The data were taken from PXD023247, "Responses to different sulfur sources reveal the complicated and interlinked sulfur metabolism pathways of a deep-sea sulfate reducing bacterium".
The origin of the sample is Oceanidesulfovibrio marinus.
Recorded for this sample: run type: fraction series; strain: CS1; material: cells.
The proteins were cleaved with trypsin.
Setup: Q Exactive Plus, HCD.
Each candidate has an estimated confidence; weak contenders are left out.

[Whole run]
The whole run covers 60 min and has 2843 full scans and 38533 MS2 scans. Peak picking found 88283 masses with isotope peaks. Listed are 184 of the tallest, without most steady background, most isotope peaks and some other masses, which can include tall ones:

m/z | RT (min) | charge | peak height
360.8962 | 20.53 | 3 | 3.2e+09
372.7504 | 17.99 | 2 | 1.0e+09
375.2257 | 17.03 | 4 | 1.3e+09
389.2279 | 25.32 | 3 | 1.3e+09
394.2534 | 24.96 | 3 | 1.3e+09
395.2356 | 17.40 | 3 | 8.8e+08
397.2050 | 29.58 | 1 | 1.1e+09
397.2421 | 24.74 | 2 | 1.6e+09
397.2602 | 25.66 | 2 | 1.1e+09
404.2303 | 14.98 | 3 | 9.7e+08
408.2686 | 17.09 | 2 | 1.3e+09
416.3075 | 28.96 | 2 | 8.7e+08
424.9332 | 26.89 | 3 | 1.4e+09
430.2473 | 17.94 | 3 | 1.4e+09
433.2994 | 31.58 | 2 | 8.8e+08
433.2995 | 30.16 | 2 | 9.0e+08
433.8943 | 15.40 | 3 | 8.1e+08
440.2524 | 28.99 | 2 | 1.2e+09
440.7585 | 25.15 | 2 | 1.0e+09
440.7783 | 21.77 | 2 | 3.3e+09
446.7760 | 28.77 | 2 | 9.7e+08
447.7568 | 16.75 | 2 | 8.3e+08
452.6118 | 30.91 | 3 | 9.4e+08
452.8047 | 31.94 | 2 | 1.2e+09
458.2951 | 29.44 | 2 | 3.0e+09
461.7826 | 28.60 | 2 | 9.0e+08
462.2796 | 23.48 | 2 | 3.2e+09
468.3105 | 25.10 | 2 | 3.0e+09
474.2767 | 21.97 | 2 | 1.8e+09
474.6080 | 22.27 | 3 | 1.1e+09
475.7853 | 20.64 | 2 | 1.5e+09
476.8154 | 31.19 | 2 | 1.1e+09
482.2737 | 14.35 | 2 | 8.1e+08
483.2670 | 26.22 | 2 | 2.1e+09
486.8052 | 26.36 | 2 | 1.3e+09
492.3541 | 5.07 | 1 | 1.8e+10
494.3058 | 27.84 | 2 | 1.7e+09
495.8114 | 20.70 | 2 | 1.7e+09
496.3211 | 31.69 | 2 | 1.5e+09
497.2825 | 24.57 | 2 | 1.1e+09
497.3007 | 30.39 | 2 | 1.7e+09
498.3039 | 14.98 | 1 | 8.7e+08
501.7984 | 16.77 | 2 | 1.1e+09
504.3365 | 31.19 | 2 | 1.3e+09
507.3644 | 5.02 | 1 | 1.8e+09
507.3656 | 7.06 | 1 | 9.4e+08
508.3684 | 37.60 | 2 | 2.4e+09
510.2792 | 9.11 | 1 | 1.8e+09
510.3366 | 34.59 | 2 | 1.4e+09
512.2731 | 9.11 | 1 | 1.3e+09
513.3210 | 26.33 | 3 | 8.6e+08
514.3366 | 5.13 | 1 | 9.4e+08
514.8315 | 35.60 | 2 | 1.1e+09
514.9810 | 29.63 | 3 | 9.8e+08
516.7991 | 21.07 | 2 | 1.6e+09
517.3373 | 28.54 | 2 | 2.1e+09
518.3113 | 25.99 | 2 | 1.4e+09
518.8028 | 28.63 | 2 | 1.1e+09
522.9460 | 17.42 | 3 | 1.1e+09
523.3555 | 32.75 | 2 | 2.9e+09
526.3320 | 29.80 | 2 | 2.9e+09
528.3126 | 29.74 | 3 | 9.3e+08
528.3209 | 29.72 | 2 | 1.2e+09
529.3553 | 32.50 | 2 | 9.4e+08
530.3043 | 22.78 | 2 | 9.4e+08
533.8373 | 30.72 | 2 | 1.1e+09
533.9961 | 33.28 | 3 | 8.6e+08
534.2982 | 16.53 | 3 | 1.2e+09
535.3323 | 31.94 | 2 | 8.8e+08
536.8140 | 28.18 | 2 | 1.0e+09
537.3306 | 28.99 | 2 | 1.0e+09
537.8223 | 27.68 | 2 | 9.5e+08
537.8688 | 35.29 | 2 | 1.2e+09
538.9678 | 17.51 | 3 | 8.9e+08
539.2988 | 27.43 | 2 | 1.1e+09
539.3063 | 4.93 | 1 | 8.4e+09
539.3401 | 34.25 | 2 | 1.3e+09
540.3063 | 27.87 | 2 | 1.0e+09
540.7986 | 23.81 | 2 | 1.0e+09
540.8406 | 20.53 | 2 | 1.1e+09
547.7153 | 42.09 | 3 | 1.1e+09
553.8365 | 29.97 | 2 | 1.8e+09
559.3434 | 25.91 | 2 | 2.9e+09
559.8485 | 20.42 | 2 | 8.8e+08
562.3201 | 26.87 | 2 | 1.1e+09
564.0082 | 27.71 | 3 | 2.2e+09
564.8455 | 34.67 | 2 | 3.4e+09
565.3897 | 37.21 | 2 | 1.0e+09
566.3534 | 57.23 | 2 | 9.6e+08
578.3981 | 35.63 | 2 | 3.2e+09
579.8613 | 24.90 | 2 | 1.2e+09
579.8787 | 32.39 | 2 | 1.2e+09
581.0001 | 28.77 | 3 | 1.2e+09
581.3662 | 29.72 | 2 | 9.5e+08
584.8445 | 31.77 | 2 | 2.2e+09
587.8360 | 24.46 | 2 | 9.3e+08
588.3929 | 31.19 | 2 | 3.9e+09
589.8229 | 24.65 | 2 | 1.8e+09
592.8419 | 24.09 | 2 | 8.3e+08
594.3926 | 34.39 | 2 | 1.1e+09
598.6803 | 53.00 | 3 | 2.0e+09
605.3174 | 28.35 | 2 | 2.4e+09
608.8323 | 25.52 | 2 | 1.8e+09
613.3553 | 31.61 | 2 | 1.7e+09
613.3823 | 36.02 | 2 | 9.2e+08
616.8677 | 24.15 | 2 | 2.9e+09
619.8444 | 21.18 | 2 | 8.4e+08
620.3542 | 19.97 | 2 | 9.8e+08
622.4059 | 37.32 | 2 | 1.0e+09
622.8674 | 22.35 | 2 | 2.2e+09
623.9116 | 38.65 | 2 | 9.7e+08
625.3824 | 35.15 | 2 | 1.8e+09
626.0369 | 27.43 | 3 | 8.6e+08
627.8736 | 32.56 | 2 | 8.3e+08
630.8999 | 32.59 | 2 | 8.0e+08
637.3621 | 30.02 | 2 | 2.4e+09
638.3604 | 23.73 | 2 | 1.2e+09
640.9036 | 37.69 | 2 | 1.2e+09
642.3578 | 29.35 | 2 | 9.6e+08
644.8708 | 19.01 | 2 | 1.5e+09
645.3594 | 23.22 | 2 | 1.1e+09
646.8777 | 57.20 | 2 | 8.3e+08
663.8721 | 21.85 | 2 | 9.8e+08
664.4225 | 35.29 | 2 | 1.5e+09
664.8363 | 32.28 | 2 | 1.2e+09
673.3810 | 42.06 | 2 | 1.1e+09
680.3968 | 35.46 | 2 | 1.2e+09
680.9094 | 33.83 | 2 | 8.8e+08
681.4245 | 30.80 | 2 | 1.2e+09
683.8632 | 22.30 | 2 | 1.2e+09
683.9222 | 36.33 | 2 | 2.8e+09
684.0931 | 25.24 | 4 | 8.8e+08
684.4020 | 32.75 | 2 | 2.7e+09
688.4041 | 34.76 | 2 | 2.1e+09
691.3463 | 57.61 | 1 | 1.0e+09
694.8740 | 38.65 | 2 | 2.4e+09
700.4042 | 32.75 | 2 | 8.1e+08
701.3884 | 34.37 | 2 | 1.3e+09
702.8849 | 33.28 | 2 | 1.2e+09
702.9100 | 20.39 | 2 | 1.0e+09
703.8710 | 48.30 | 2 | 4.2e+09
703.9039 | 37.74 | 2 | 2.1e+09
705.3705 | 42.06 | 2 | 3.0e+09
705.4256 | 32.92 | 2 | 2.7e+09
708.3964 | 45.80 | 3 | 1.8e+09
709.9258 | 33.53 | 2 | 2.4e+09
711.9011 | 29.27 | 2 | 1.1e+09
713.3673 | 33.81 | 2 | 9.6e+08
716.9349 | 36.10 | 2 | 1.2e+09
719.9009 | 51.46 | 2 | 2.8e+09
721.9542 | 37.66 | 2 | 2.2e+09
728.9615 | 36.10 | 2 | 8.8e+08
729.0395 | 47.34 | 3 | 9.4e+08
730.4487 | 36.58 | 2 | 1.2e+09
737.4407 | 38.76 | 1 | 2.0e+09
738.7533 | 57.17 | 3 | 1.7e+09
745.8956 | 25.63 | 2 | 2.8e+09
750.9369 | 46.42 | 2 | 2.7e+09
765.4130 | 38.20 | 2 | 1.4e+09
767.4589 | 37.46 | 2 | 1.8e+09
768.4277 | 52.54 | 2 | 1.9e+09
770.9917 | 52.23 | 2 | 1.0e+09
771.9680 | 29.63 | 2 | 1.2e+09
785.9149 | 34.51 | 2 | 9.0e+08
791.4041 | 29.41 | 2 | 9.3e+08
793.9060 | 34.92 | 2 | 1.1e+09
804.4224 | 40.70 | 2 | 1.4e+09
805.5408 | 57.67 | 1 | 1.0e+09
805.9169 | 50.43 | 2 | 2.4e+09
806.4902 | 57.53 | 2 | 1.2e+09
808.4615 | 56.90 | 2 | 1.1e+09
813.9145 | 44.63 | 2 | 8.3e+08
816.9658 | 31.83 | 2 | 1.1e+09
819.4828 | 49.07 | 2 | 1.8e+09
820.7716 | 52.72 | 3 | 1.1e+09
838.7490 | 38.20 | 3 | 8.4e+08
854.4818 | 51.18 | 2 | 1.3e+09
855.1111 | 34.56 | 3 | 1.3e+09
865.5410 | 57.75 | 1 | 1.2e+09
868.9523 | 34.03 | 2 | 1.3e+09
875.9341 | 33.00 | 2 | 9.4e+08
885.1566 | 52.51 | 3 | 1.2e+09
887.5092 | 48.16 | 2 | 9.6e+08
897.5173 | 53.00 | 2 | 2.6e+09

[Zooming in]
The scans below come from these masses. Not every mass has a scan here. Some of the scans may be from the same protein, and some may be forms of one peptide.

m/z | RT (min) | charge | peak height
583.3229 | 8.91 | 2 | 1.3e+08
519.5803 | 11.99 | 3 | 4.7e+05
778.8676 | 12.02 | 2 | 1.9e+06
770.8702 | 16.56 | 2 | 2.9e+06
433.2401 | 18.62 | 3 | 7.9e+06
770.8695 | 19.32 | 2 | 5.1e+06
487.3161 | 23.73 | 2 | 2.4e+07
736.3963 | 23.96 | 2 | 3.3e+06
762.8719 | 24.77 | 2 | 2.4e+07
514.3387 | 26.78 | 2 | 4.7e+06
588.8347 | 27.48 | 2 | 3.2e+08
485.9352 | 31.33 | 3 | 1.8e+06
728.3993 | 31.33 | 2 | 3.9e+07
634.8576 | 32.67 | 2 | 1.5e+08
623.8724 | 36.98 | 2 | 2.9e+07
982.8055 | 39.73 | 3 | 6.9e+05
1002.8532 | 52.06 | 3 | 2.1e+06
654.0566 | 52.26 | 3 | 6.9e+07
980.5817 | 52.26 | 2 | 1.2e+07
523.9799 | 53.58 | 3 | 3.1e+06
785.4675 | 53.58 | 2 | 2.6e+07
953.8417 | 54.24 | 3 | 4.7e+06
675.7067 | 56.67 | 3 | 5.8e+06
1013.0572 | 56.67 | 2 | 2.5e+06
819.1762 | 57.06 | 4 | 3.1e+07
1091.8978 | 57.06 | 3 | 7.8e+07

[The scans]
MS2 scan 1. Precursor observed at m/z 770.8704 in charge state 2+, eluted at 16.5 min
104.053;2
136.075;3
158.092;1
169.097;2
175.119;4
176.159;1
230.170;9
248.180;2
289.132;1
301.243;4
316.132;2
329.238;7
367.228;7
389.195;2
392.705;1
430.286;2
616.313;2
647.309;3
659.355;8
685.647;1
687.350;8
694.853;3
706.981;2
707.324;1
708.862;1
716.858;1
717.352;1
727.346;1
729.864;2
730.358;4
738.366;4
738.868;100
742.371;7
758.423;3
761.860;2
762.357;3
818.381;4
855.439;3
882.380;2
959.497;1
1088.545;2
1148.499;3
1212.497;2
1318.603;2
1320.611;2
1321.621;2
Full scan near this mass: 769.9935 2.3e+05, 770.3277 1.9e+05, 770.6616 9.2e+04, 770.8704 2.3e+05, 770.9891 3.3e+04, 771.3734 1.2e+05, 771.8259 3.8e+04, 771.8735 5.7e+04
Peak assignments: 738.87 is parent-CH4SO++, 230.17 is cleaved tag, 659.36 is b4+, 329.24 is b1+, 175.12 is y1+, 301.24 is a1+, 818.38 is y7-CH4SO+, 1148.50 is y10-CH4SO+, 762.36 is parent-NH3++, 758.42 is b5+, 389.20 is y3-CH4SO+, 761.86 is parent-H2O++, 1088.55 is b8+, 882.38 is y7+, 430.29 is b2+, 104.05 is imm(M), 1212.50 is y10+, 289.13 is y2-NH3+, 158.09 is y1-NH3+, 959.50 is b7+
Possible sequences: {"[TMT6plex]-VTNDVSNEM[Oxidation]MR": "90%", "[TMT6plex]-VTNDVSNEMM[Oxidation]R": "10%"}
Localization is not certain.

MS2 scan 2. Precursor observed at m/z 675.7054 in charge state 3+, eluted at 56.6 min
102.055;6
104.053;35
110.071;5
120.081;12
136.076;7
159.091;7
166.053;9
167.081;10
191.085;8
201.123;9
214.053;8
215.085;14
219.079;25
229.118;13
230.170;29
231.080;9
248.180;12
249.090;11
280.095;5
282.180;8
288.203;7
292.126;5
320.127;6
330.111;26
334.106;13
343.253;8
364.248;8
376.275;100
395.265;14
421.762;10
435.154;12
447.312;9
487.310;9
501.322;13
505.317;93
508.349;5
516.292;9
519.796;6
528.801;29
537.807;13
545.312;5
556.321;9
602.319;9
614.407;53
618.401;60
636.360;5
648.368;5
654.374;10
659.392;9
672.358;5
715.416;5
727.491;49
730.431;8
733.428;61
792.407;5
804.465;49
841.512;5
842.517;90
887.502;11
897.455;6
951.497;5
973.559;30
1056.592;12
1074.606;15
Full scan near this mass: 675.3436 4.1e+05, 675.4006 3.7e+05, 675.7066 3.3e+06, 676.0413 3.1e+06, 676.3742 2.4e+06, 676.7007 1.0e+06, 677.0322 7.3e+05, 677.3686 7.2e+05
Peak assignments: 376.28 is y1+, 505.32 is y2+, 842.52 is b6+, 733.43 is y4+, 618.40 is y3+, 614.41 is b4+, 727.49 is b5+, 804.47 is y5+, 104.05 is imm(M), 973.56 is b7+, 230.17 is cleaved tag, 219.08 is internal M[Oxidation]A, 1074.61 is b8+, 229.12 is internal LD, 501.32 is b3+, 334.11 is internal M[Oxidation]AD, 1056.59 is b8-H2O+, 435.15 is internal TM[Oxidation]AD, 249.09 is internal TM[Oxidation], 887.50 is y6-CH4SO+, 654.37 is parent-CH4SO+++, 201.12 is internal LD-CO, 231.08 is internal TM[Oxidation]-H2O, 487.31 is y2-H2O+, 191.09 is internal M[Oxidation]A-CO, 343.25 is b1+, 320.13 is internal TM[Oxidation]A, 102.06 is imm(E), 715.42 is y4-H2O+, 951.50 is y6+
Possible sequences: {"[TMT6plex]-IGTLLDMTM[Oxidation]ADLEK[TMT6plex]": "99%"}

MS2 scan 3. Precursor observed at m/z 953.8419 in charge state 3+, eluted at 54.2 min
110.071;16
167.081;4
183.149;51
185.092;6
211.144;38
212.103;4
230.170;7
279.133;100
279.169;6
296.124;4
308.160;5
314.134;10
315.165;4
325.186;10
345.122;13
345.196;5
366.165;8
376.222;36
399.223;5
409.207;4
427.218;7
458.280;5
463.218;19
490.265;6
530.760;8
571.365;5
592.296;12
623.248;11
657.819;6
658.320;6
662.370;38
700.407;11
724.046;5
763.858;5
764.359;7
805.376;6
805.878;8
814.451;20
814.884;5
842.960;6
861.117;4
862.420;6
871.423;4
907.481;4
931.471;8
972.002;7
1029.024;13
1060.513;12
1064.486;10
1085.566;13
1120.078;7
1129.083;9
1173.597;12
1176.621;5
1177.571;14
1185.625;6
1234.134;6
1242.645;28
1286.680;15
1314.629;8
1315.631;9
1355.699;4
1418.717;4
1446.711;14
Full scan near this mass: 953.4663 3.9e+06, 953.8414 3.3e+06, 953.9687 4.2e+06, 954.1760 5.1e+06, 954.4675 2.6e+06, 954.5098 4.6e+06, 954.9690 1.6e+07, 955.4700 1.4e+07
Peak assignments: 376.22 is y3+, 1242.65 is b18++, 814.45 is b5+, 1029.02 is b14++, 1085.57 is b15++, 700.41 is b4+, 325.19 is internal LNP, 1129.08 is b16++, 1120.08 is b16-H2O++, 972.00 is b13++, 230.17 is cleaved tag, 490.27 is y4+, 279.17 is y2+, 842.96 is b11++, 1185.63 is b17++, 1234.13 is b18-NH3++, 571.37 is b3+, 1176.62 is b17-H2O++, 458.28 is b2+, 345.20 is b1+, 907.48 is b12++, 315.17 is internal NIS
Possible sequences: {"[TMT6plex]-DILENPETGEK[TMT6plex]EENISLNPIF": "99%"}

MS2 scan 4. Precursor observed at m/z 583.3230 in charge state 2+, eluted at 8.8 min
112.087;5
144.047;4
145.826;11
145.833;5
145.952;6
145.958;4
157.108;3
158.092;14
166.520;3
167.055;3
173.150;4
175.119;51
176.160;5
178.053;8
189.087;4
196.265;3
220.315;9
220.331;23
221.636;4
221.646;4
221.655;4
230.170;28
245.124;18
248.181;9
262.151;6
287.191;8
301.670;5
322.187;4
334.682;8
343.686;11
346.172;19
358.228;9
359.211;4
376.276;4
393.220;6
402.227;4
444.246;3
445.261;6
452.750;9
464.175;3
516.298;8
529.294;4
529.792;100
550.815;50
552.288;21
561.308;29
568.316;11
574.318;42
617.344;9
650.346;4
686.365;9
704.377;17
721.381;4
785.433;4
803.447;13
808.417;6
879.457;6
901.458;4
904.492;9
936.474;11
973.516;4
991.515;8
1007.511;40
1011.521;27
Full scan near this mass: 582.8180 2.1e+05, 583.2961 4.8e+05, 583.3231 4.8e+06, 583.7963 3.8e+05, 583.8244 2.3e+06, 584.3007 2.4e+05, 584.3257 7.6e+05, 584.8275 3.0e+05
Peak assignments: 175.12 is y1+, 574.32 is parent-H2O++, 230.17 is cleaved tag, 346.17 is y3-NH3+, 245.12 is y2-NH3+, 704.38 is b6+, 158.09 is y1-NH3+, 803.45 is b7+, 358.23 is b2+, 686.37 is b6-H2O+, 617.34 is b5+, 904.49 is b8+, 991.52 is b9+, 516.30 is b4+, 287.19 is b1+, 262.15 is y2+, 879.46 is y9+, 445.26 is b3+, 808.42 is y8+, 112.09 is imm(R-NH3), 785.43 is b7-H2O+, 721.38 is y7+, 973.52 is b9-H2O+, 650.35 is y6+, 157.11 is y1-H2O+
Possible sequences: {"[TMT6plex]-GASATSVTSR": "99%"}

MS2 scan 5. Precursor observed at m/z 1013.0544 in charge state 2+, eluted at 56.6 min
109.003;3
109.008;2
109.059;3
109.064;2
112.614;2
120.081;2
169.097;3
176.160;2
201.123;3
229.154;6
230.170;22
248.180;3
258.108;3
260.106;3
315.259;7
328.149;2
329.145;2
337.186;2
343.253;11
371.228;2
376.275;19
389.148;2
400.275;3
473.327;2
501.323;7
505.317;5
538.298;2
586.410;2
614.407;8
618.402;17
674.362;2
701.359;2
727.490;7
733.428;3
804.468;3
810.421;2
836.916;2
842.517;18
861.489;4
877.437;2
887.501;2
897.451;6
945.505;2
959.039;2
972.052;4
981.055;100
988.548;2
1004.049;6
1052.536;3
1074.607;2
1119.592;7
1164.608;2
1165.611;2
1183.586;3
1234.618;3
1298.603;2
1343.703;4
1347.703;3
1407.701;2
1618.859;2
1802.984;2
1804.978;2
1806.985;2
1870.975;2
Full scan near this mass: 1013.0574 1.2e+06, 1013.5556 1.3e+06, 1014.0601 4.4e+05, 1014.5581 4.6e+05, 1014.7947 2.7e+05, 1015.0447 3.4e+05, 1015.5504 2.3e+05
Same neutral mass as scan 2, in a different charge state and at about the same time. The peaks in common include that scan's b5+, b6+, b8+, y1+, y2+, y3+, y4+ and y5+.
Peak assignments: 981.06 is parent-CH4SO++, 230.17 is cleaved tag, 376.28 is y1+, 842.52 is b6+, 618.40 is y3+, 343.25 is b1+, 614.41 is b4+, 315.26 is a1+, 501.32 is b3+, 727.49 is b5+, 1119.59 is y8-CH4SO+, 1004.05 is parent-H2O++, 505.32 is y2+, 1343.70 is b11-CH4SO+, 400.28 is b2+, 1183.59 is y8+, 1234.62 is y9-CH4SO+, 804.47 is y5+, 733.43 is y4+, 1347.70 is y10-CH4SO+, 1618.86 is y13-CH4SO+, 1407.70 is b11+, 1074.61 is b8+, 586.41 is a4+, 887.50 is y6-CH4SO+, 1298.60 is y9+, 988.55 is y7-CH4SO+, 473.33 is a3+
Possible sequences: {"[TMT6plex]-IGTLLDMTM[Oxidation]ADLEK[TMT6plex]": "98%"}

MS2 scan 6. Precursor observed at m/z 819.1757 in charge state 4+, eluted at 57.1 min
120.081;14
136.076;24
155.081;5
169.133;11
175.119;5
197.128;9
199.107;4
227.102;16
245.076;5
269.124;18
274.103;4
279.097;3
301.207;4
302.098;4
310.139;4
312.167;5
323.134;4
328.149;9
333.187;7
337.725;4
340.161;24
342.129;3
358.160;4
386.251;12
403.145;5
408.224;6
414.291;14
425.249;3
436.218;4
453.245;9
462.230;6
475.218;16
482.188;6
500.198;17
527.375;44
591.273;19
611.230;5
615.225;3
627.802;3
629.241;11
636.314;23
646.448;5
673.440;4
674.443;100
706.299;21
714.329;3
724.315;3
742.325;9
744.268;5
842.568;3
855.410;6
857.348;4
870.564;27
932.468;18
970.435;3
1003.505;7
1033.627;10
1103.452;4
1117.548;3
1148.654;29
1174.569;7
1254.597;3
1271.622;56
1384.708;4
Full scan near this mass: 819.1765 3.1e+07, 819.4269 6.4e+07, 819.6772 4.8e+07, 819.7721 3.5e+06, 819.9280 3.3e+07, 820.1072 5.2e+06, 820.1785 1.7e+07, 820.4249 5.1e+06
Peak assignments: 674.44 is b4+, 1271.62 is y12+, 527.38 is b3+, 1148.65 is b8+, 870.56 is b6+, 340.16 is internal PGNA, 136.08 is imm(Y), 636.31 is y12++, 706.30 is y6+, 591.27 is y5+, 269.12 is internal PGN, 932.47 is y8+, 500.20 is internal PETGD, 475.22 is internal PVYD, 227.10 is internal PE, 414.29 is b2+, 120.08 is imm(F), 629.24 is internal PETGDE, 169.13 is internal PV-CO, 1033.63 is b7+, 328.15 is internal PET, 453.25 is internal PGNAI, 197.13 is internal PV, 333.19 is y3+, 1003.51 is y9+, 1174.57 is y11+, 462.23 is y4+, 403.15 is internal ETGD, 155.08 is internal PG, 175.12 is y1+, 245.08 is internal DE, 646.45 is a4+, 301.21 is b1+, 274.10 is internal TGD, 1384.71 is y13+, 358.16 is internal DEL, 199.11 is internal PE-CO, 310.14 is internal PET-H2O, 302.10 is internal GDE, 1117.55 is y10+, 279.10 is internal YD, 1254.60 is y12-NH3+, 627.80 is y12-NH3++, 342.13 is internal DPE, 842.57 is a6+
Possible sequences: {"[TMT6plex]-ALLFPVYDPETGDELLPGNAIIDEESAR": "99%"}

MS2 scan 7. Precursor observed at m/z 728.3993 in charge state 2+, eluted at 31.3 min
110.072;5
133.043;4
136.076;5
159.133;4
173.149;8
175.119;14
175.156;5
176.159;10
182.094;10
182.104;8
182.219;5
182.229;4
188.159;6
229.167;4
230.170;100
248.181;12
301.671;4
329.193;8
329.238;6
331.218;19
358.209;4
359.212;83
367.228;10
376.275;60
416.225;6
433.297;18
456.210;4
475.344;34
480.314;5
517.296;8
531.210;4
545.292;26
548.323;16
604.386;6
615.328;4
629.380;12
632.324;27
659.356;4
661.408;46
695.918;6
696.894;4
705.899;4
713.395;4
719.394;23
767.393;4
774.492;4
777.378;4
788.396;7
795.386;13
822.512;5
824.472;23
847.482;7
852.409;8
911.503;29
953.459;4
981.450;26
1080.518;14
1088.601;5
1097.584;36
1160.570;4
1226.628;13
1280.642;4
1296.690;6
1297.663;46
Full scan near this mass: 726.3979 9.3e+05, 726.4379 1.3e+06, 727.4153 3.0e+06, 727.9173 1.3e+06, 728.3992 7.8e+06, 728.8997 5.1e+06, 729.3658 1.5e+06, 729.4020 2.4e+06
Peak assignments: 230.17 is cleaved tag, 359.21 is b1+, 376.28 is y1+, 661.41 is y4+, 1097.58 is y7+, 475.34 is y2+, 911.50 is y6+, 632.32 is b3+, 545.29 is b2+, 981.45 is b6+, 824.47 is y5+, 719.39 is parent-H2O++, 331.22 is a1+, 1080.52 is b7+, 795.39 is b4+, 517.30 is a2+, 852.41 is b5+, 604.39 is y3+, 136.08 is imm(Y), 777.38 is b4-H2O+, 953.46 is a6+, 767.39 is a4+
Possible sequences: {"[TMT6plex]-EWSYGEVK[TMT6plex]": "99%"}

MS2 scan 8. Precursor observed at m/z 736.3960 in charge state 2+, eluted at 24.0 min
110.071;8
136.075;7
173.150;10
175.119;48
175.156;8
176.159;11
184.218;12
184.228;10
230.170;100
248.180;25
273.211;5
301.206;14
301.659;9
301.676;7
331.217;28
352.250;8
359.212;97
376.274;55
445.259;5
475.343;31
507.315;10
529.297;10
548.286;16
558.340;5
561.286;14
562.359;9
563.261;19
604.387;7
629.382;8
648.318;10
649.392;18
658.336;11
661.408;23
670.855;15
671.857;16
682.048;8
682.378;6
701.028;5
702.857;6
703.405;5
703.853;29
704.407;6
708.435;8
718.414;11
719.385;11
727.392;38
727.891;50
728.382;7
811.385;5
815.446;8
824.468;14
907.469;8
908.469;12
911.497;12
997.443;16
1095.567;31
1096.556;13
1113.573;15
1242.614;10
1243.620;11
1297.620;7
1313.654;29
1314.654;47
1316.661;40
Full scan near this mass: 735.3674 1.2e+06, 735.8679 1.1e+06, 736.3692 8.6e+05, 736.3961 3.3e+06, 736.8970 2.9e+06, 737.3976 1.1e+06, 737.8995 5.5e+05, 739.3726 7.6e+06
Against scan 7, the neutral mass is about 15.99 Da heavier. Recurring here: scan 7's b1+, y1+, y2+, y3+, y4+, y5+ and y6+. Moved by the same mass: scan 7's b2+ to 561.29, b3+ to 648.32, b4+ to 811.39, b6+ to 997.44, y7+ to 1113.57.
Peak assignments: 230.17 is cleaved tag, 359.21 is b1+, 376.27 is y1+, 727.89 is parent-H2O++ isotope, 727.39 is parent-H2O++, 1095.57 is y7-H2O+, 475.34 is y2+, 331.22 is a1+, 661.41 is y4+, 997.44 is b6+, 548.29 is y7-H2O++, 1113.57 is y7+, 561.29 is b2+, 824.47 is y5+, 1096.56 is y7-NH3+, 911.50 is y6+, 648.32 is b3+, 604.39 is y3+, 136.08 is imm(Y), 811.39 is b4+
Possible sequences: {"[TMT6plex]-EW[Oxidation]SYGEVK[TMT6plex]": "90%"}

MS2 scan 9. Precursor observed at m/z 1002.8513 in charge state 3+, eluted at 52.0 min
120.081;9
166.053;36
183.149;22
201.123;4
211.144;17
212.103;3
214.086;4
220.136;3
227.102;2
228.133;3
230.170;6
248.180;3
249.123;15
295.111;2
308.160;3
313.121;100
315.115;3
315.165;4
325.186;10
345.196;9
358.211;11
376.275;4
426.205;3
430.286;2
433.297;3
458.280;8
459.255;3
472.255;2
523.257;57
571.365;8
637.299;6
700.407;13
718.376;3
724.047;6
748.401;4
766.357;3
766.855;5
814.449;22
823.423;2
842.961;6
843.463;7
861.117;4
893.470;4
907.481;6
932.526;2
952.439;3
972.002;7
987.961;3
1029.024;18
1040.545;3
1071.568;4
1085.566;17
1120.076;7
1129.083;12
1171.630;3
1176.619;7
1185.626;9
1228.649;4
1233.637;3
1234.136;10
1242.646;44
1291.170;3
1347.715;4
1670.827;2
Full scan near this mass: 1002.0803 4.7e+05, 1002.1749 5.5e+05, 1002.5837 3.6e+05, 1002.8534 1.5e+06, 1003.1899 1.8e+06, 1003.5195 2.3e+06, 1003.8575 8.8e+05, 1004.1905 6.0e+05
Relative to scan 3, the neutral mass is about 147.03 Da heavier. Shared peaks include that scan's b11++, b12++, b13++, b14++, b15++, b16++, b17++ and b18++. Shifted by that mass: that scan's y2+ to 426.21 (y3+ here), y3+ to 523.26 (y4+ here), y4+ to 637.30 (y5+ here).
Peak assignments: 313.12 is y2+, 523.26 is y4+, 1242.65 is b18++, 166.05 is y1+, 183.15 is internal PI-CO, 814.45 is b5+, 1029.02 is b14++, 211.14 is internal PI, 1085.57 is b15++, 249.12 is y2-CH4SO+, 700.41 is b4+, 1129.08 is b16++, 358.21 is internal PIF, 1234.14 is b18-NH3++, 325.19 is internal LNP, 1185.63 is b17++, 345.20 is b1+, 120.08 is imm(F), 571.37 is b3+, 458.28 is b2+, 972.00 is b13++, 1176.62 is b17-H2O++, 843.46 is b11++ isotope, 1120.08 is b16-H2O++, 637.30 is y5+, 907.48 is b12++, 842.96 is b11++, 230.17 is cleaved tag, 315.17 is internal NIS, 201.12 is internal IS, 1347.72 is b20++, 212.10 is internal NP, 1233.64 is b18-H2O++, 426.21 is y3+, 1040.55 is b7+, 1291.17 is b19++, 228.13 is internal NI, 227.10 is internal PE, 430.29 is a2+, 472.26 is internal NPIF, 295.11 is y2-H2O+
Possible sequences: {"[TMT6plex]-DILENPETGEK[TMT6plex]EENISLNPIFM[Oxidation]": "99%"}

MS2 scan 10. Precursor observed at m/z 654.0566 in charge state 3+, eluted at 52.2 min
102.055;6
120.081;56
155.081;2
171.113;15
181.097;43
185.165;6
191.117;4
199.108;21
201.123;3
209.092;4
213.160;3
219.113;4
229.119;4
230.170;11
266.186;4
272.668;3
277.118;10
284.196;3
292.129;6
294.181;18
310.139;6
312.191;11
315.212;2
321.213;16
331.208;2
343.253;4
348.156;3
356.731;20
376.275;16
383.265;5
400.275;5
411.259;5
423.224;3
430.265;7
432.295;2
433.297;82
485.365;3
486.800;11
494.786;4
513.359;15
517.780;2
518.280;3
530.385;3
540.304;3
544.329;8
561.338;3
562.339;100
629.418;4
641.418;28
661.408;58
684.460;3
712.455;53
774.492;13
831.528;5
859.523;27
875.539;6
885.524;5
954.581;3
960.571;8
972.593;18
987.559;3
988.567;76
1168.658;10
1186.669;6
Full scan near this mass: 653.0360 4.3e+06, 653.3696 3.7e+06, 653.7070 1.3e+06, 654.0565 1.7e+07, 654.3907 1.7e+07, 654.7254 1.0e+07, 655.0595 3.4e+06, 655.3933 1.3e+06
Peak assignments: 562.34 is y3+, 433.30 is y2+, 988.57 is b7+, 661.41 is y4+, 120.08 is imm(F), 712.46 is b5+, 181.10 is internal PT-H2O, 641.42 is b4+, 859.52 is b6+, 199.11 is internal PT, 294.18 is internal PTL-H2O, 972.59 is y7+, 376.28 is y1+, 171.11 is internal GI, 513.36 is b3+, 774.49 is y5+, 312.19 is internal PTL, 486.80 is y7++, 230.17 is cleaved tag, 277.12 is internal FE, 1168.66 is b9-H2O+, 544.33 is y3-H2O+, 960.57 is a7+, 185.17 is internal LV-CO, 102.06 is imm(E), 875.54 is y6+, 1186.67 is b9+, 411.26 is internal PTLV, 400.28 is b2+, 831.53 is a6+, 219.11 is internal AF, 191.12 is internal AF-CO, 343.25 is b1+, 229.12 is internal VE, 272.67 is y3-H2O++, 954.58 is y7-H2O+, 213.16 is internal LV, 201.12 is internal VE-CO, 348.16 is internal AFE, 684.46 is a5+, 485.37 is a3+, 540.30 is internal PTLVE, 331.21 is y4++
Possible sequences: {"[TMT6plex]-LGIQAFEPTLVEGK[TMT6plex]": "99%"}

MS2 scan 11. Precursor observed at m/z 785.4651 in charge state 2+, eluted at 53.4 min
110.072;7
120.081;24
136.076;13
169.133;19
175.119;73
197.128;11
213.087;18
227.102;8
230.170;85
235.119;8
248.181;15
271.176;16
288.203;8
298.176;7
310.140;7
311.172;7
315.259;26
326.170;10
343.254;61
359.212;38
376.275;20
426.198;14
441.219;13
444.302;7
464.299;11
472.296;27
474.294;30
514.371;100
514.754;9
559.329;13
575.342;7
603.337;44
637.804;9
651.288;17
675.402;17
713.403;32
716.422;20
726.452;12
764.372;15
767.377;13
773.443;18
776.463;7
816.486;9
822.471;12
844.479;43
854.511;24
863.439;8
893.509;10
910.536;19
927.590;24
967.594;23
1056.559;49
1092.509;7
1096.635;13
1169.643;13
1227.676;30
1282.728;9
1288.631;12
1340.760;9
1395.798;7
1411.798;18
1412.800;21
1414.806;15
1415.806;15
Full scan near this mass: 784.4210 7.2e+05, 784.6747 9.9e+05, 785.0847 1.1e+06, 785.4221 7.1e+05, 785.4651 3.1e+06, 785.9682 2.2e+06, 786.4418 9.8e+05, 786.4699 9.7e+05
Peak assignments: 514.37 is y4+, 230.17 is cleaved tag, 175.12 is y1+, 343.25 is b1+, 1056.56 is b8+, 603.34 is b3+, 844.48 is b6+, 474.29 is b2+, 1227.68 is y11+, 315.26 is a1+, 854.51 is y8+, 967.59 is y9+, 716.42 is b4+, 213.09 is internal PD, 773.44 is b5+, 271.18 is y2-NH3+, 1169.64 is b9+, 1096.64 is y10+, 726.45 is y6+, 326.17 is internal PDI, 1282.73 is b10+, 816.49 is a6+, 288.20 is y2+, 575.34 is a3+, 776.46 is parent-H2O++
Possible sequences: {"[TMT6plex]-LMELGAPDIIIR": "99%"}

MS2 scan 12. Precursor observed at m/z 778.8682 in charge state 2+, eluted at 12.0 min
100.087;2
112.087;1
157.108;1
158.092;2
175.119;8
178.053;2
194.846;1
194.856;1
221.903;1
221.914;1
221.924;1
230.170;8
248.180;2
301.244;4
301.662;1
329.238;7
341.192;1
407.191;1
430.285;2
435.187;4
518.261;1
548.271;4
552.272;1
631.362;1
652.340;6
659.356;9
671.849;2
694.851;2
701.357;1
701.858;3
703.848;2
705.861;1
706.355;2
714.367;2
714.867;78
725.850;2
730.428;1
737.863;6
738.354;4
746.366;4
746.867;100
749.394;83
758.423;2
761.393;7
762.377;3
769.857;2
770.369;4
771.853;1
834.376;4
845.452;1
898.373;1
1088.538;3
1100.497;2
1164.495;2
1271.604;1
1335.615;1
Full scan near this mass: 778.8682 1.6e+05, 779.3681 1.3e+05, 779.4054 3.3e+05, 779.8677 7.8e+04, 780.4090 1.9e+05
Compared with scan 1, the neutral mass is about 16.00 Da heavier. The peaks in common include that scan's b1+, b2+, b4+, b5+, b8+ and y1+. Moved by the same mass: that scan's y7+ to 898.37.
Peak assignments: 746.87 is parent-CH4SO++, 659.36 is b4+, 175.12 is y1+, 230.17 is cleaved tag, 329.24 is b1+, 834.38 is y7-CH4SO+, 301.24 is a1+, 1088.54 is b8+, 758.42 is b5+, 158.09 is y1-NH3+, 430.29 is b2+, 1164.50 is y10-CH4SO+, 769.86 is parent-H2O++, 730.43 is a5+, 112.09 is imm(R-NH3), 157.11 is y1-H2O+, 845.45 is b6+, 898.37 is y7+, 631.36 is a4+
Possible sequences: {"[TMT6plex]-VTNDVSNEM[Oxidation]M[Oxidation]R": "90%"}

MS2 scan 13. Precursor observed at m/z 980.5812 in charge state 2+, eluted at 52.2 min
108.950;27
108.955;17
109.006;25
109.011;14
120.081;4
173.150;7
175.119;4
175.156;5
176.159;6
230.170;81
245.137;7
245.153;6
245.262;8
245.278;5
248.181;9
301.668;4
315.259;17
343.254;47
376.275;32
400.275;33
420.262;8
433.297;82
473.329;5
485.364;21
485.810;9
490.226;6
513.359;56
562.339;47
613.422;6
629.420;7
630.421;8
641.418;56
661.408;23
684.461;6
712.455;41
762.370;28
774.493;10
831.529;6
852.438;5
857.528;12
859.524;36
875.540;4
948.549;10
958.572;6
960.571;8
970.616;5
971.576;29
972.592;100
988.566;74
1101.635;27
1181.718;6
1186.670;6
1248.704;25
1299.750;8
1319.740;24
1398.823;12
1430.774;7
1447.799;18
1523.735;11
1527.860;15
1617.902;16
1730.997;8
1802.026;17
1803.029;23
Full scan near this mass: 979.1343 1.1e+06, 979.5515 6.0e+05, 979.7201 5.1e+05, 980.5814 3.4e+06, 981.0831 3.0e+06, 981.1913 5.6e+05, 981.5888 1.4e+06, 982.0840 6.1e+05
Same neutral mass as scan 10, in a different charge state and at about the same time. The peaks in common include scan 10's b9+, y1+, y2+, y3+, y4+, y5+, y6+ and y7+.
Peak assignments: 972.59 is y7+, 433.30 is y2+, 230.17 is cleaved tag, 988.57 is b7+, 641.42 is b4+, 513.36 is b3+, 562.34 is y3+, 343.25 is b1+, 712.46 is b5+, 859.52 is b6+, 400.28 is b2+, 376.28 is y1+, 971.58 is parent-H2O++, 1101.64 is y8+, 1248.70 is y9+, 1319.74 is y10+, 661.41 is y4+, 485.36 is a3+, 1447.80 is y11+, 315.26 is a1+, 1617.90 is y13+, 1527.86 is b12+, 1398.82 is b11+, 857.53 is y6-H2O+, 774.49 is y5+, 960.57 is a7+, 1299.75 is b10+, 1430.77 is y11-NH3+, 1186.67 is b9+, 613.42 is a4+, 684.46 is a5+, 831.53 is a6+, 875.54 is y6+, 120.08 is imm(F)
Possible sequences: {"[TMT6plex]-LGIQAFEPTLVEGK[TMT6plex]": "99%"}

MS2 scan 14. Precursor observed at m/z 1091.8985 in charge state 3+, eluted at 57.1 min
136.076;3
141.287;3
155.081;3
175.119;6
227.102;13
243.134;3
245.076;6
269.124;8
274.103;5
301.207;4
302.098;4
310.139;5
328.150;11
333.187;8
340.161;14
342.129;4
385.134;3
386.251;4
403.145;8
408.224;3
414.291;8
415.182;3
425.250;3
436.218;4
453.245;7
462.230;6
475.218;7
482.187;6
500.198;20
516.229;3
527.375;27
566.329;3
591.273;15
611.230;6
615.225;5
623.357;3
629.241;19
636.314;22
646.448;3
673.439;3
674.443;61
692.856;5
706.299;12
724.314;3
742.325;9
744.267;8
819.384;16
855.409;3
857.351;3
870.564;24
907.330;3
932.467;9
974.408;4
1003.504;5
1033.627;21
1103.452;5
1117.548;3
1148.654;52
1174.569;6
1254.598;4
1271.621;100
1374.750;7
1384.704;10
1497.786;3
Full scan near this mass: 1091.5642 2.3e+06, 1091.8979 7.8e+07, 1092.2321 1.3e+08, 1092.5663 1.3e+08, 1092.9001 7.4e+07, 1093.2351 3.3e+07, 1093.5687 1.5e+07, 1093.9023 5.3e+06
Same neutral mass as scan 6, at another charge and at about the same time. The peaks in common include scan 6's y6+, y8+, y9+, y10+, y11+, y12+, y12++ and y13+.
Peak assignments: 1271.62 is y12+, 674.44 is b4+, 1148.65 is b8+, 527.38 is b3+, 870.56 is b6+, 636.31 is y12++, 1033.63 is b7+, 500.20 is internal PETGD, 629.24 is internal PETGDE, 819.38 is y7+, 591.27 is y5+, 340.16 is internal PGNA, 227.10 is internal PE, 706.30 is y6+, 328.15 is internal PET, 1384.70 is y13+, 932.47 is y8+, 414.29 is b2+, 269.12 is internal PGN, 333.19 is y3+, 403.15 is internal ETGD, 1374.75 is b10+, 475.22 is internal PVYD, 453.25 is internal PGNAI, 1174.57 is y11+, 175.12 is y1+, 462.23 is y4+, 245.08 is internal DE, 310.14 is internal PET-H2O, 692.86 is y13++, 274.10 is internal TGD, 1003.50 is y9+, 302.10 is internal GDE, 342.13 is internal DPE, 1254.60 is y12-NH3+, 301.21 is b1+, 136.08 is imm(Y), 646.45 is a4+, 1117.55 is y10+, 243.13 is internal EL, 155.08 is internal PG, 1497.79 is y14+, 415.18 is internal GDEL, 566.33 is internal PGNAII
Possible sequences: {"[TMT6plex]-ALLFPVYDPETGDELLPGNAIIDEESAR": "99%"}

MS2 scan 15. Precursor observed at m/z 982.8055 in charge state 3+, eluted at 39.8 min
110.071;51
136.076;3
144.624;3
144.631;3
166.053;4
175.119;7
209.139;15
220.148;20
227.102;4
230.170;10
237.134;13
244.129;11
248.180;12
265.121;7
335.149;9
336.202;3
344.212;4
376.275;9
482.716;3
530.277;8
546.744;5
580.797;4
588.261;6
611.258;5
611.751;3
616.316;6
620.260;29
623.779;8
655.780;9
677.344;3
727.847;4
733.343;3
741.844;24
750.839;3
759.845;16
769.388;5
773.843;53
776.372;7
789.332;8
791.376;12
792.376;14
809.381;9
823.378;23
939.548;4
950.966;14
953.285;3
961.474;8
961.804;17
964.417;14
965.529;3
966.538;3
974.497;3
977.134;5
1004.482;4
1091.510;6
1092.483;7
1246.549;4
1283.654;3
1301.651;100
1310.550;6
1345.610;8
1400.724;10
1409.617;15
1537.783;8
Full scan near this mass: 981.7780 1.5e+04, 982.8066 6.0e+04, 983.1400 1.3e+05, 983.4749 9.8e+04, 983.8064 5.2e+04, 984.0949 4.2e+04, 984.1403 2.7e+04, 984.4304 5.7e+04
Peak assignments: 1301.65 is y11+, 773.84 is b12++, 110.07 is imm(H), 823.38 is b13++, 961.80 is parent-CH4SO+++ isotope, 1409.62 is b11+, 209.14 is internal VH-CO, 792.38 is b5+, 964.42 is b7+, 237.13 is internal VH, 1400.72 is y12+, 230.17 is cleaved tag, 335.15 is y2+, 1537.78 is y13+, 530.28 is b3+, 961.47 is parent-CH4SO+++, 776.37 is y6+, 1092.48 is b8+, 175.12 is y1+, 1091.51 is y9+, 1310.55 is b10+, 769.39 is y13++, 977.13 is parent-NH3+++, 344.21 is b1+, 1004.48 is y8+, 1246.55 is b10-CH4SO+, 677.34 is b4+, 336.20 is internal VHV
Possible sequences: {"[TMT6plex]-NADFDGDQM[Oxidation]AVHVPLSVEAQIEC[Carbamidomethyl]R": "99%"}

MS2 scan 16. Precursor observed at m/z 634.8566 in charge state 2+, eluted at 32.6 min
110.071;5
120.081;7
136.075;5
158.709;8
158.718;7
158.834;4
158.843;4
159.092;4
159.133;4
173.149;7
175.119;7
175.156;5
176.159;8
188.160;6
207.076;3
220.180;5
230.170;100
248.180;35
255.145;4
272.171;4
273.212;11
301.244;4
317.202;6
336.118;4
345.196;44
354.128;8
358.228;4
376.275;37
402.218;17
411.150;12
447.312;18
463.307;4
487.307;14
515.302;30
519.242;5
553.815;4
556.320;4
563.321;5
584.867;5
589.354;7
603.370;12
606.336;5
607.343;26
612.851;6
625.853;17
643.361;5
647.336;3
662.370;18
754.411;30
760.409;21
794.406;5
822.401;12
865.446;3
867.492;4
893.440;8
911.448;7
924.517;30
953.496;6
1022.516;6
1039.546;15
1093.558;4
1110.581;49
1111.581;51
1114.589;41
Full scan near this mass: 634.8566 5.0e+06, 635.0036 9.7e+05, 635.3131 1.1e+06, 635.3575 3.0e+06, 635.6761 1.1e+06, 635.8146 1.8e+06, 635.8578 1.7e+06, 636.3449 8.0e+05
Peak assignments: 230.17 is cleaved tag, 345.20 is b1+, 376.28 is y1+, 754.41 is y4+, 515.30 is b3+, 924.52 is y6+, 607.34 is y3+, 447.31 is y2+, 662.37 is b4+, 625.85 is parent-H2O++, 402.22 is b2+, 487.31 is a3+, 822.40 is b5+, 893.44 is b6+, 120.08 is imm(F), 317.20 is a1+, 794.41 is a5+, 867.49 is y5+, 865.45 is a6+
Possible sequences: {"[TMT6plex]-DGLFC[Carbamidomethyl]AK[TMT6plex]": "99%"}

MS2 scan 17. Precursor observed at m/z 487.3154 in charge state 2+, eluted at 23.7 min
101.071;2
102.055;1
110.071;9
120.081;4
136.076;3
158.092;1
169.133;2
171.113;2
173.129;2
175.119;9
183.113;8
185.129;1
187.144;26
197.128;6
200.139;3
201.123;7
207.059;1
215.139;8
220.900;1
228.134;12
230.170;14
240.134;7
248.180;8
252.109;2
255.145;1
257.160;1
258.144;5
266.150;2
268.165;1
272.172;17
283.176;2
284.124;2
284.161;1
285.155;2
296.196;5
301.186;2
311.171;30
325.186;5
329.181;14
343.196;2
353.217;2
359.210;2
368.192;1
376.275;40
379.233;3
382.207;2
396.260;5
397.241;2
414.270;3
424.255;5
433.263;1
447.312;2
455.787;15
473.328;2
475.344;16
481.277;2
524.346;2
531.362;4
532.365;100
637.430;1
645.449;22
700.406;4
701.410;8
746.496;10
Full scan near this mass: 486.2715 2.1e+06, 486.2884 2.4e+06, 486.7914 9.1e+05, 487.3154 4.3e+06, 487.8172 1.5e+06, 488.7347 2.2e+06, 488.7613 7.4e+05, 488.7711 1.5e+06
Peak assignments: 532.37 is y3+, 376.28 is y1+, 311.17 is b4-H2O+, 187.14 is internal TI-CO, 645.45 is y4+, 475.34 is y2+, 329.18 is b4+, 230.17 is cleaved tag, 228.13 is b3+, 746.50 is y5+, 183.11 is internal VT-H2O, 215.14 is internal TI, 201.12 is internal VT, 240.13 is internal GVT-H2O, 197.13 is internal TI-H2O, 258.14 is internal GVT, 424.26 is b5-H2O+, 200.14 is a3+, 301.19 is a4+, 481.28 is b6-H2O+, 173.13 is internal VT-CO, 171.11 is internal IG, 101.07 is a2+
Possible sequences: {"AGVTIGVK[TMT6plex]": "99%"}

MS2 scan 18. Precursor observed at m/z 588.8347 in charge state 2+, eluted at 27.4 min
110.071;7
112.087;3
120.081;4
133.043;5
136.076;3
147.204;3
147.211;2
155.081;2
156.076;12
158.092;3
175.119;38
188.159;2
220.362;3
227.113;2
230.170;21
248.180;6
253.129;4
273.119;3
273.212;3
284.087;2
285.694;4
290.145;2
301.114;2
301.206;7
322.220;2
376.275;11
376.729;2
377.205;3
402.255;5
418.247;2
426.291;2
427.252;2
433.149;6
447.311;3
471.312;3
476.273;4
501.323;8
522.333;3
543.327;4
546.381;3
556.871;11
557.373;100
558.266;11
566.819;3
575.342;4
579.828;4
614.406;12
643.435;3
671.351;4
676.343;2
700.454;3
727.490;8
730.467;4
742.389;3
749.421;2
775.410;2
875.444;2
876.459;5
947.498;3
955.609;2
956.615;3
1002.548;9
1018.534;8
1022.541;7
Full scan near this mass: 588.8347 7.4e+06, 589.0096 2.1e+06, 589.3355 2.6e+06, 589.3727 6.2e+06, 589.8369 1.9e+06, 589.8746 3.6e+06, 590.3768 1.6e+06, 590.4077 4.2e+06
Peak assignments: 175.12 is y1+, 230.17 is cleaved tag, 614.41 is b4+, 1002.55 is b7+, 501.32 is b3+, 727.49 is b5+, 301.21 is b1+, 433.15 is y3-NH3+, 133.04 is imm(C(cam)), 876.46 is y7+, 402.26 is b2+, 579.83 is parent-H2O++, 158.09 is y1-NH3+, 273.21 is a1+, 273.12 is y2-NH3+, 112.09 is imm(R-NH3), 676.34 is y5+, 290.15 is y2+, 775.41 is y6+
Possible sequences: {"[TMT6plex]-ATVILC[Carbamidomethyl]DR": "99%"}

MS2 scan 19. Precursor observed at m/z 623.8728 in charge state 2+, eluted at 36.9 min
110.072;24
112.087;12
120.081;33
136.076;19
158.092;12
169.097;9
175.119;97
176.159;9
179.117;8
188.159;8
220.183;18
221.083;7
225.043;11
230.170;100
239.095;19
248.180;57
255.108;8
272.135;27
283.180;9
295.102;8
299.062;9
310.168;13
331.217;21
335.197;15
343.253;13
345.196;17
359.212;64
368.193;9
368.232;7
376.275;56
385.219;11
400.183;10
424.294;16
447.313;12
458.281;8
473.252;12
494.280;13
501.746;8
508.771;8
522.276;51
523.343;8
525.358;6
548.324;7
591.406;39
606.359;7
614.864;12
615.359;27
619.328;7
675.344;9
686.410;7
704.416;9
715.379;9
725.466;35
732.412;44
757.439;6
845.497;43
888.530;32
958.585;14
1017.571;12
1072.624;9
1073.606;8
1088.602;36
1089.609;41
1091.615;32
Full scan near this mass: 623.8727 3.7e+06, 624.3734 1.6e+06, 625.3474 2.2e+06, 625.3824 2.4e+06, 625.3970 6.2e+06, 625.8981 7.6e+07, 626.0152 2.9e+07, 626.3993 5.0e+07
Peak assignments: 230.17 is cleaved tag, 175.12 is y1+, 359.21 is b1+, 522.28 is b2+, 732.41 is b4+, 845.50 is b5+, 725.47 is y6+, 888.53 is y7+, 272.14 is y2-NH3+, 615.36 is parent-NH3++, 331.22 is a1+, 136.08 is imm(Y), 958.59 is b6+, 494.28 is a2+, 158.09 is y1-NH3+, 112.09 is imm(R-NH3), 614.86 is parent-H2O++, 385.22 is y3-NH3+, 1072.62 is b7+, 704.42 is a4+, 619.33 is b3+
Possible sequences: {"[TMT6plex]-EYPILLNR": "99%"}

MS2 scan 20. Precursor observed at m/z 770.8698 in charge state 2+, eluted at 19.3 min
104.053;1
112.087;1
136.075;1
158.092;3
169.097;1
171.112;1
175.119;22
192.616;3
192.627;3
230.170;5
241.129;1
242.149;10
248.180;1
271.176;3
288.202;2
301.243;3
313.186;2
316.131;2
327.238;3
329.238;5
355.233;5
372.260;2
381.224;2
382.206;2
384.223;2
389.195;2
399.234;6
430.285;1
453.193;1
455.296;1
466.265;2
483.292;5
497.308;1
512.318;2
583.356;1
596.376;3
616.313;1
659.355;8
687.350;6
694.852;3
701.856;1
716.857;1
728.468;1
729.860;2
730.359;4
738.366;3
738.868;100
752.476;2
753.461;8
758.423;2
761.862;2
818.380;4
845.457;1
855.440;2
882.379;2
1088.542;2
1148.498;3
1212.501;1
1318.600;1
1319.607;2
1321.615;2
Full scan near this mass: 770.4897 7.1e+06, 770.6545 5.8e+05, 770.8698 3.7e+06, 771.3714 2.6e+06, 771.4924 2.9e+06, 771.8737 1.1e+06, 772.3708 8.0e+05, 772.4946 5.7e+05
The same precursor as scan 1, but 3 min later. The peaks in common include scan 1's b1+, b2+, b4+, b5+, b8+, y1+, y7+ and y10+.
Peak assignments: 738.87 is parent-CH4SO++, 175.12 is y1+, 659.36 is b4+, 230.17 is cleaved tag, 329.24 is b1+, 818.38 is y7-CH4SO+, 301.24 is a1+, 1148.50 is y10-CH4SO+, 158.09 is y1-NH3+, 761.86 is parent-H2O++, 389.20 is y3-CH4SO+, 1088.54 is b8+, 758.42 is b5+, 882.38 is y7+, 430.29 is b2+, 1212.50 is y10+, 845.46 is b6+, 453.19 is y3+, 112.09 is imm(R-NH3), 104.05 is imm(M)
Possible sequences: {"[TMT6plex]-VTNDVSNEM[Oxidation]MR": "50%", "[TMT6plex]-VTNDVSNEMM[Oxidation]R": "45%"}
Localization is not certain.

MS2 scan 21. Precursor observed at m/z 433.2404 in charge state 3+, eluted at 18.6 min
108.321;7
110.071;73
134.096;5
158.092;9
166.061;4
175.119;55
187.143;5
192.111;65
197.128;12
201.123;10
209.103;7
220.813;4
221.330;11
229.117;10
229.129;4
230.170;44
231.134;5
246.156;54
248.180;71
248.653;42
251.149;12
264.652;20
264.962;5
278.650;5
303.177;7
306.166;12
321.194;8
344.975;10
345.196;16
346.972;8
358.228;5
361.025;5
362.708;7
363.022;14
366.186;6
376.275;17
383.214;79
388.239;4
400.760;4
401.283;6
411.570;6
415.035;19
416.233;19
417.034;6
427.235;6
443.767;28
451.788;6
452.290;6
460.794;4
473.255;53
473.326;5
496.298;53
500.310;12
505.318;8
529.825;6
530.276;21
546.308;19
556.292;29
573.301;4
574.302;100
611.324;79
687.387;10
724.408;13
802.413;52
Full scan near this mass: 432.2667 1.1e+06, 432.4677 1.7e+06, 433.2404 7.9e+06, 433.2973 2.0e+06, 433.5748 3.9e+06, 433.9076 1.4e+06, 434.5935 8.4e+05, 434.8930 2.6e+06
Peak assignments: 574.30 is b4+, 611.32 is y5+, 383.21 is y3+, 110.07 is imm(H), 192.11 is y3++, 175.12 is y1+, 246.16 is y2+, 473.26 is b3+, 496.30 is y4+, 802.41 is b6+, 230.17 is cleaved tag, 248.65 is y4++, 556.29 is b4-H2O+, 546.31 is a4+, 416.23 is b2+, 345.20 is b1+, 724.41 is y6+, 306.17 is y5++, 251.15 is internal LH, 687.39 is b5+, 201.12 is internal LD-CO, 229.12 is internal LD, 158.09 is y1-NH3+, 209.10 is internal HA, 362.71 is y6++, 366.19 is y3-NH3+, 427.24 is parent-H2O+++, 229.13 is y2-NH3+, 388.24 is a2+
Possible sequences: {"[TMT6plex]-DAGTLDLHAR": "99%"}

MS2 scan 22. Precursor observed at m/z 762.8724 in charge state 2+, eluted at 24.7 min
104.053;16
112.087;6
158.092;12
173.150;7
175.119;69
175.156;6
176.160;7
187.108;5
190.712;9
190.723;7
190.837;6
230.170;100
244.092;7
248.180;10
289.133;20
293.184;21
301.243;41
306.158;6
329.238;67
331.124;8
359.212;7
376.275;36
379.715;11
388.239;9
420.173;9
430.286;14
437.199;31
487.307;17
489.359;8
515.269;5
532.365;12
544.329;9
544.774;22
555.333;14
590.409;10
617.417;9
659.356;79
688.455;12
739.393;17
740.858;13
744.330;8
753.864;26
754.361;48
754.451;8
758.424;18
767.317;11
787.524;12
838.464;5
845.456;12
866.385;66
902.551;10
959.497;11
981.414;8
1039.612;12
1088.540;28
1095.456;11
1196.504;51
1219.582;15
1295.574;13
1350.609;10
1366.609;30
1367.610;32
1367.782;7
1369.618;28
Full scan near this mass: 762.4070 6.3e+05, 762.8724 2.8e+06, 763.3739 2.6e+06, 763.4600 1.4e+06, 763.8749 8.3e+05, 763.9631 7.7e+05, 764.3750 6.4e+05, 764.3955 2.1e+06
Compared with scan 1, the neutral mass is about 16.00 Da lighter. Recurring here: that scan's b1+, b2+, b4+, b5+, b7+, b8+ and y1+. Moved by the same mass: scan 1's y7+ to 866.39, y10+ to 1196.50.
Peak assignments: 230.17 is cleaved tag, 659.36 is b4+, 175.12 is y1+, 329.24 is b1+, 866.39 is y7+, 1196.50 is y10+, 754.36 is parent-NH3++, 301.24 is a1+, 437.20 is y3+, 1088.54 is b8+, 753.86 is parent-H2O++, 289.13 is y2-NH3+, 758.42 is b5+, 104.05 is imm(M), 1219.58 is b9+, 430.29 is b2+, 845.46 is b6+, 158.09 is y1-NH3+, 959.50 is b7+, 1095.46 is y9+, 767.32 is y6+, 420.17 is y3-NH3+, 544.33 is b3+, 981.41 is y8+, 331.12 is internal TND, 244.09 is internal NE, 306.16 is y2+, 112.09 is imm(R-NH3), 187.11 is internal VS
Possible sequences: {"[TMT6plex]-VTNDVSNEMMR": "99%"}
Another precursor seems to contribute: [TMT6plex]-SAVHDVAGALK[TMT6plex] (2+), giving 376.28 is y1+, 388.24 is b2+, 487.31 is b3+, 489.36 is y2+, 617.42 is y4+, 688.46 is y5+, 739.39 is b5+, 787.52 is y6+, 838.46 is b6+, 902.55 is y7+, 1039.61 is y8+

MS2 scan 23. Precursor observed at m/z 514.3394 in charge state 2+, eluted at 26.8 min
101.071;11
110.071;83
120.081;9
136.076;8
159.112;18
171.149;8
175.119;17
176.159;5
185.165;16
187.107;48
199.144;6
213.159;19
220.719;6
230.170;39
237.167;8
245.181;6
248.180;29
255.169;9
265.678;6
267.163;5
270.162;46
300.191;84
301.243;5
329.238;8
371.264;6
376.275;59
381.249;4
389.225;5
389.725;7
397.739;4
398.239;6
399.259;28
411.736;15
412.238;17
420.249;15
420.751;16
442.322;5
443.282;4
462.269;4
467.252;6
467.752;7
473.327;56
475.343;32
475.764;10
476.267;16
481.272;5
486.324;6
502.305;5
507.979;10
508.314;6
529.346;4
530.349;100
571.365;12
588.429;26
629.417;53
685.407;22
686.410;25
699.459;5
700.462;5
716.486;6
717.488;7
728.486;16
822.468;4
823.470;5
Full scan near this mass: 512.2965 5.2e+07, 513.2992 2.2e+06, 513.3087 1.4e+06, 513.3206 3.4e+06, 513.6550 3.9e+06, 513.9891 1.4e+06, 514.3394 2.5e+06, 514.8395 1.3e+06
Peak assignments: 530.35 is y3+, 300.19 is b3+, 376.28 is y1+, 473.33 is y2+, 629.42 is y4+, 187.11 is b2+, 230.17 is cleaved tag, 399.26 is b4+, 213.16 is internal VI, 159.11 is a2+, 728.49 is y5+, 185.17 is internal VI-CO, 171.15 is internal VV-CO, 371.26 is a4+, 199.14 is internal VV, 381.25 is b4-H2O+
Possible sequences: {"SVIVVGPK[TMT6plex]": "99%"}

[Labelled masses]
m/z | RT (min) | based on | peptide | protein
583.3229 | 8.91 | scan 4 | [TMT6plex]-GASATSVTSR | rpoC
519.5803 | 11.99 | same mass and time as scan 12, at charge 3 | [TMT6plex]-VTNDVSNEM[Oxidation]M[Oxidation]R | rpoC
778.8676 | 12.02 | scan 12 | [TMT6plex]-VTNDVSNEM[Oxidation]M[Oxidation]R | rpoC
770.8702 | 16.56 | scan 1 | [TMT6plex]-VTNDVSNEM[Oxidation]MR (site uncertain) | rpoC
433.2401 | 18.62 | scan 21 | [TMT6plex]-DAGTLDLHAR | rpoC
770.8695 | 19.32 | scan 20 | [TMT6plex]-VTNDVSNEM[Oxidation]MR (site uncertain) | rpoC
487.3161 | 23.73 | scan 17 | AGVTIGVK[TMT6plex] | rpoC
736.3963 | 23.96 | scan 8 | [TMT6plex]-EW[Oxidation]SYGEVK[TMT6plex] | rpoC
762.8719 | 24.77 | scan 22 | [TMT6plex]-VTNDVSNEMMR | rpoC
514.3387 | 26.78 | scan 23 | SVIVVGPK[TMT6plex] | rpoC
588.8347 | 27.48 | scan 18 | [TMT6plex]-ATVILC[Carbamidomethyl]DR | rpoC
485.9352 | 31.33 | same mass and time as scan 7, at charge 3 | [TMT6plex]-EWSYGEVK[TMT6plex] | rpoC
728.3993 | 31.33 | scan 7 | [TMT6plex]-EWSYGEVK[TMT6plex] | rpoC
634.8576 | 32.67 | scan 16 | [TMT6plex]-DGLFC[Carbamidomethyl]AK[TMT6plex] | rpoC
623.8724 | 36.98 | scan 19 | [TMT6plex]-EYPILLNR | rpoC
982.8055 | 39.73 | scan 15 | [TMT6plex]-NADFDGDQM[Oxidation]AVHVPLSVEAQIEC[Carbamidomethyl]R | rpoC
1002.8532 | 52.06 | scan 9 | [TMT6plex]-DILENPETGEK[TMT6plex]EENISLNPIFM[Oxidation] | rpoC
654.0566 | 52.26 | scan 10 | [TMT6plex]-LGIQAFEPTLVEGK[TMT6plex] | rpoC
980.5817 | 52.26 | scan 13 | [TMT6plex]-LGIQAFEPTLVEGK[TMT6plex] | rpoC
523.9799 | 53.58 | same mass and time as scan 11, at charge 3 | [TMT6plex]-LMELGAPDIIIR | rpoC
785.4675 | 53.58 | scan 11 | [TMT6plex]-LMELGAPDIIIR | rpoC
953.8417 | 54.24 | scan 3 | [TMT6plex]-DILENPETGEK[TMT6plex]EENISLNPIF | rpoC
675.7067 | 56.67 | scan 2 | [TMT6plex]-IGTLLDMTM[Oxidation]ADLEK[TMT6plex] | rpoC
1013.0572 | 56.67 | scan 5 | [TMT6plex]-IGTLLDMTM[Oxidation]ADLEK[TMT6plex] | rpoC
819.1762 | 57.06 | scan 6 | [TMT6plex]-ALLFPVYDPETGDELLPGNAIIDEESAR | rpoC
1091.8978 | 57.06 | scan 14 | [TMT6plex]-ALLFPVYDPETGDELLPGNAIIDEESAR | rpoC

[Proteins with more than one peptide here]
- Scans 1, 2, 3, 4, 5, 6, 7, 8, 9, 10, 11, 12, 13, 14, 15, 16, 17, 18, 19, 20, 21, 22 and 23: 16 peptides of DNA-directed RNA polymerase subunit beta' (rpoC, A0A6P1ZI03). These scans cover residues 11-20, 37-44, 59-65, 129-142, 288-299, 359-366, 424-431, 438-451, 464-487, 544-553, 609-616, 628-635, 682-692, 697-718 and 837-864 of its 1384 residues.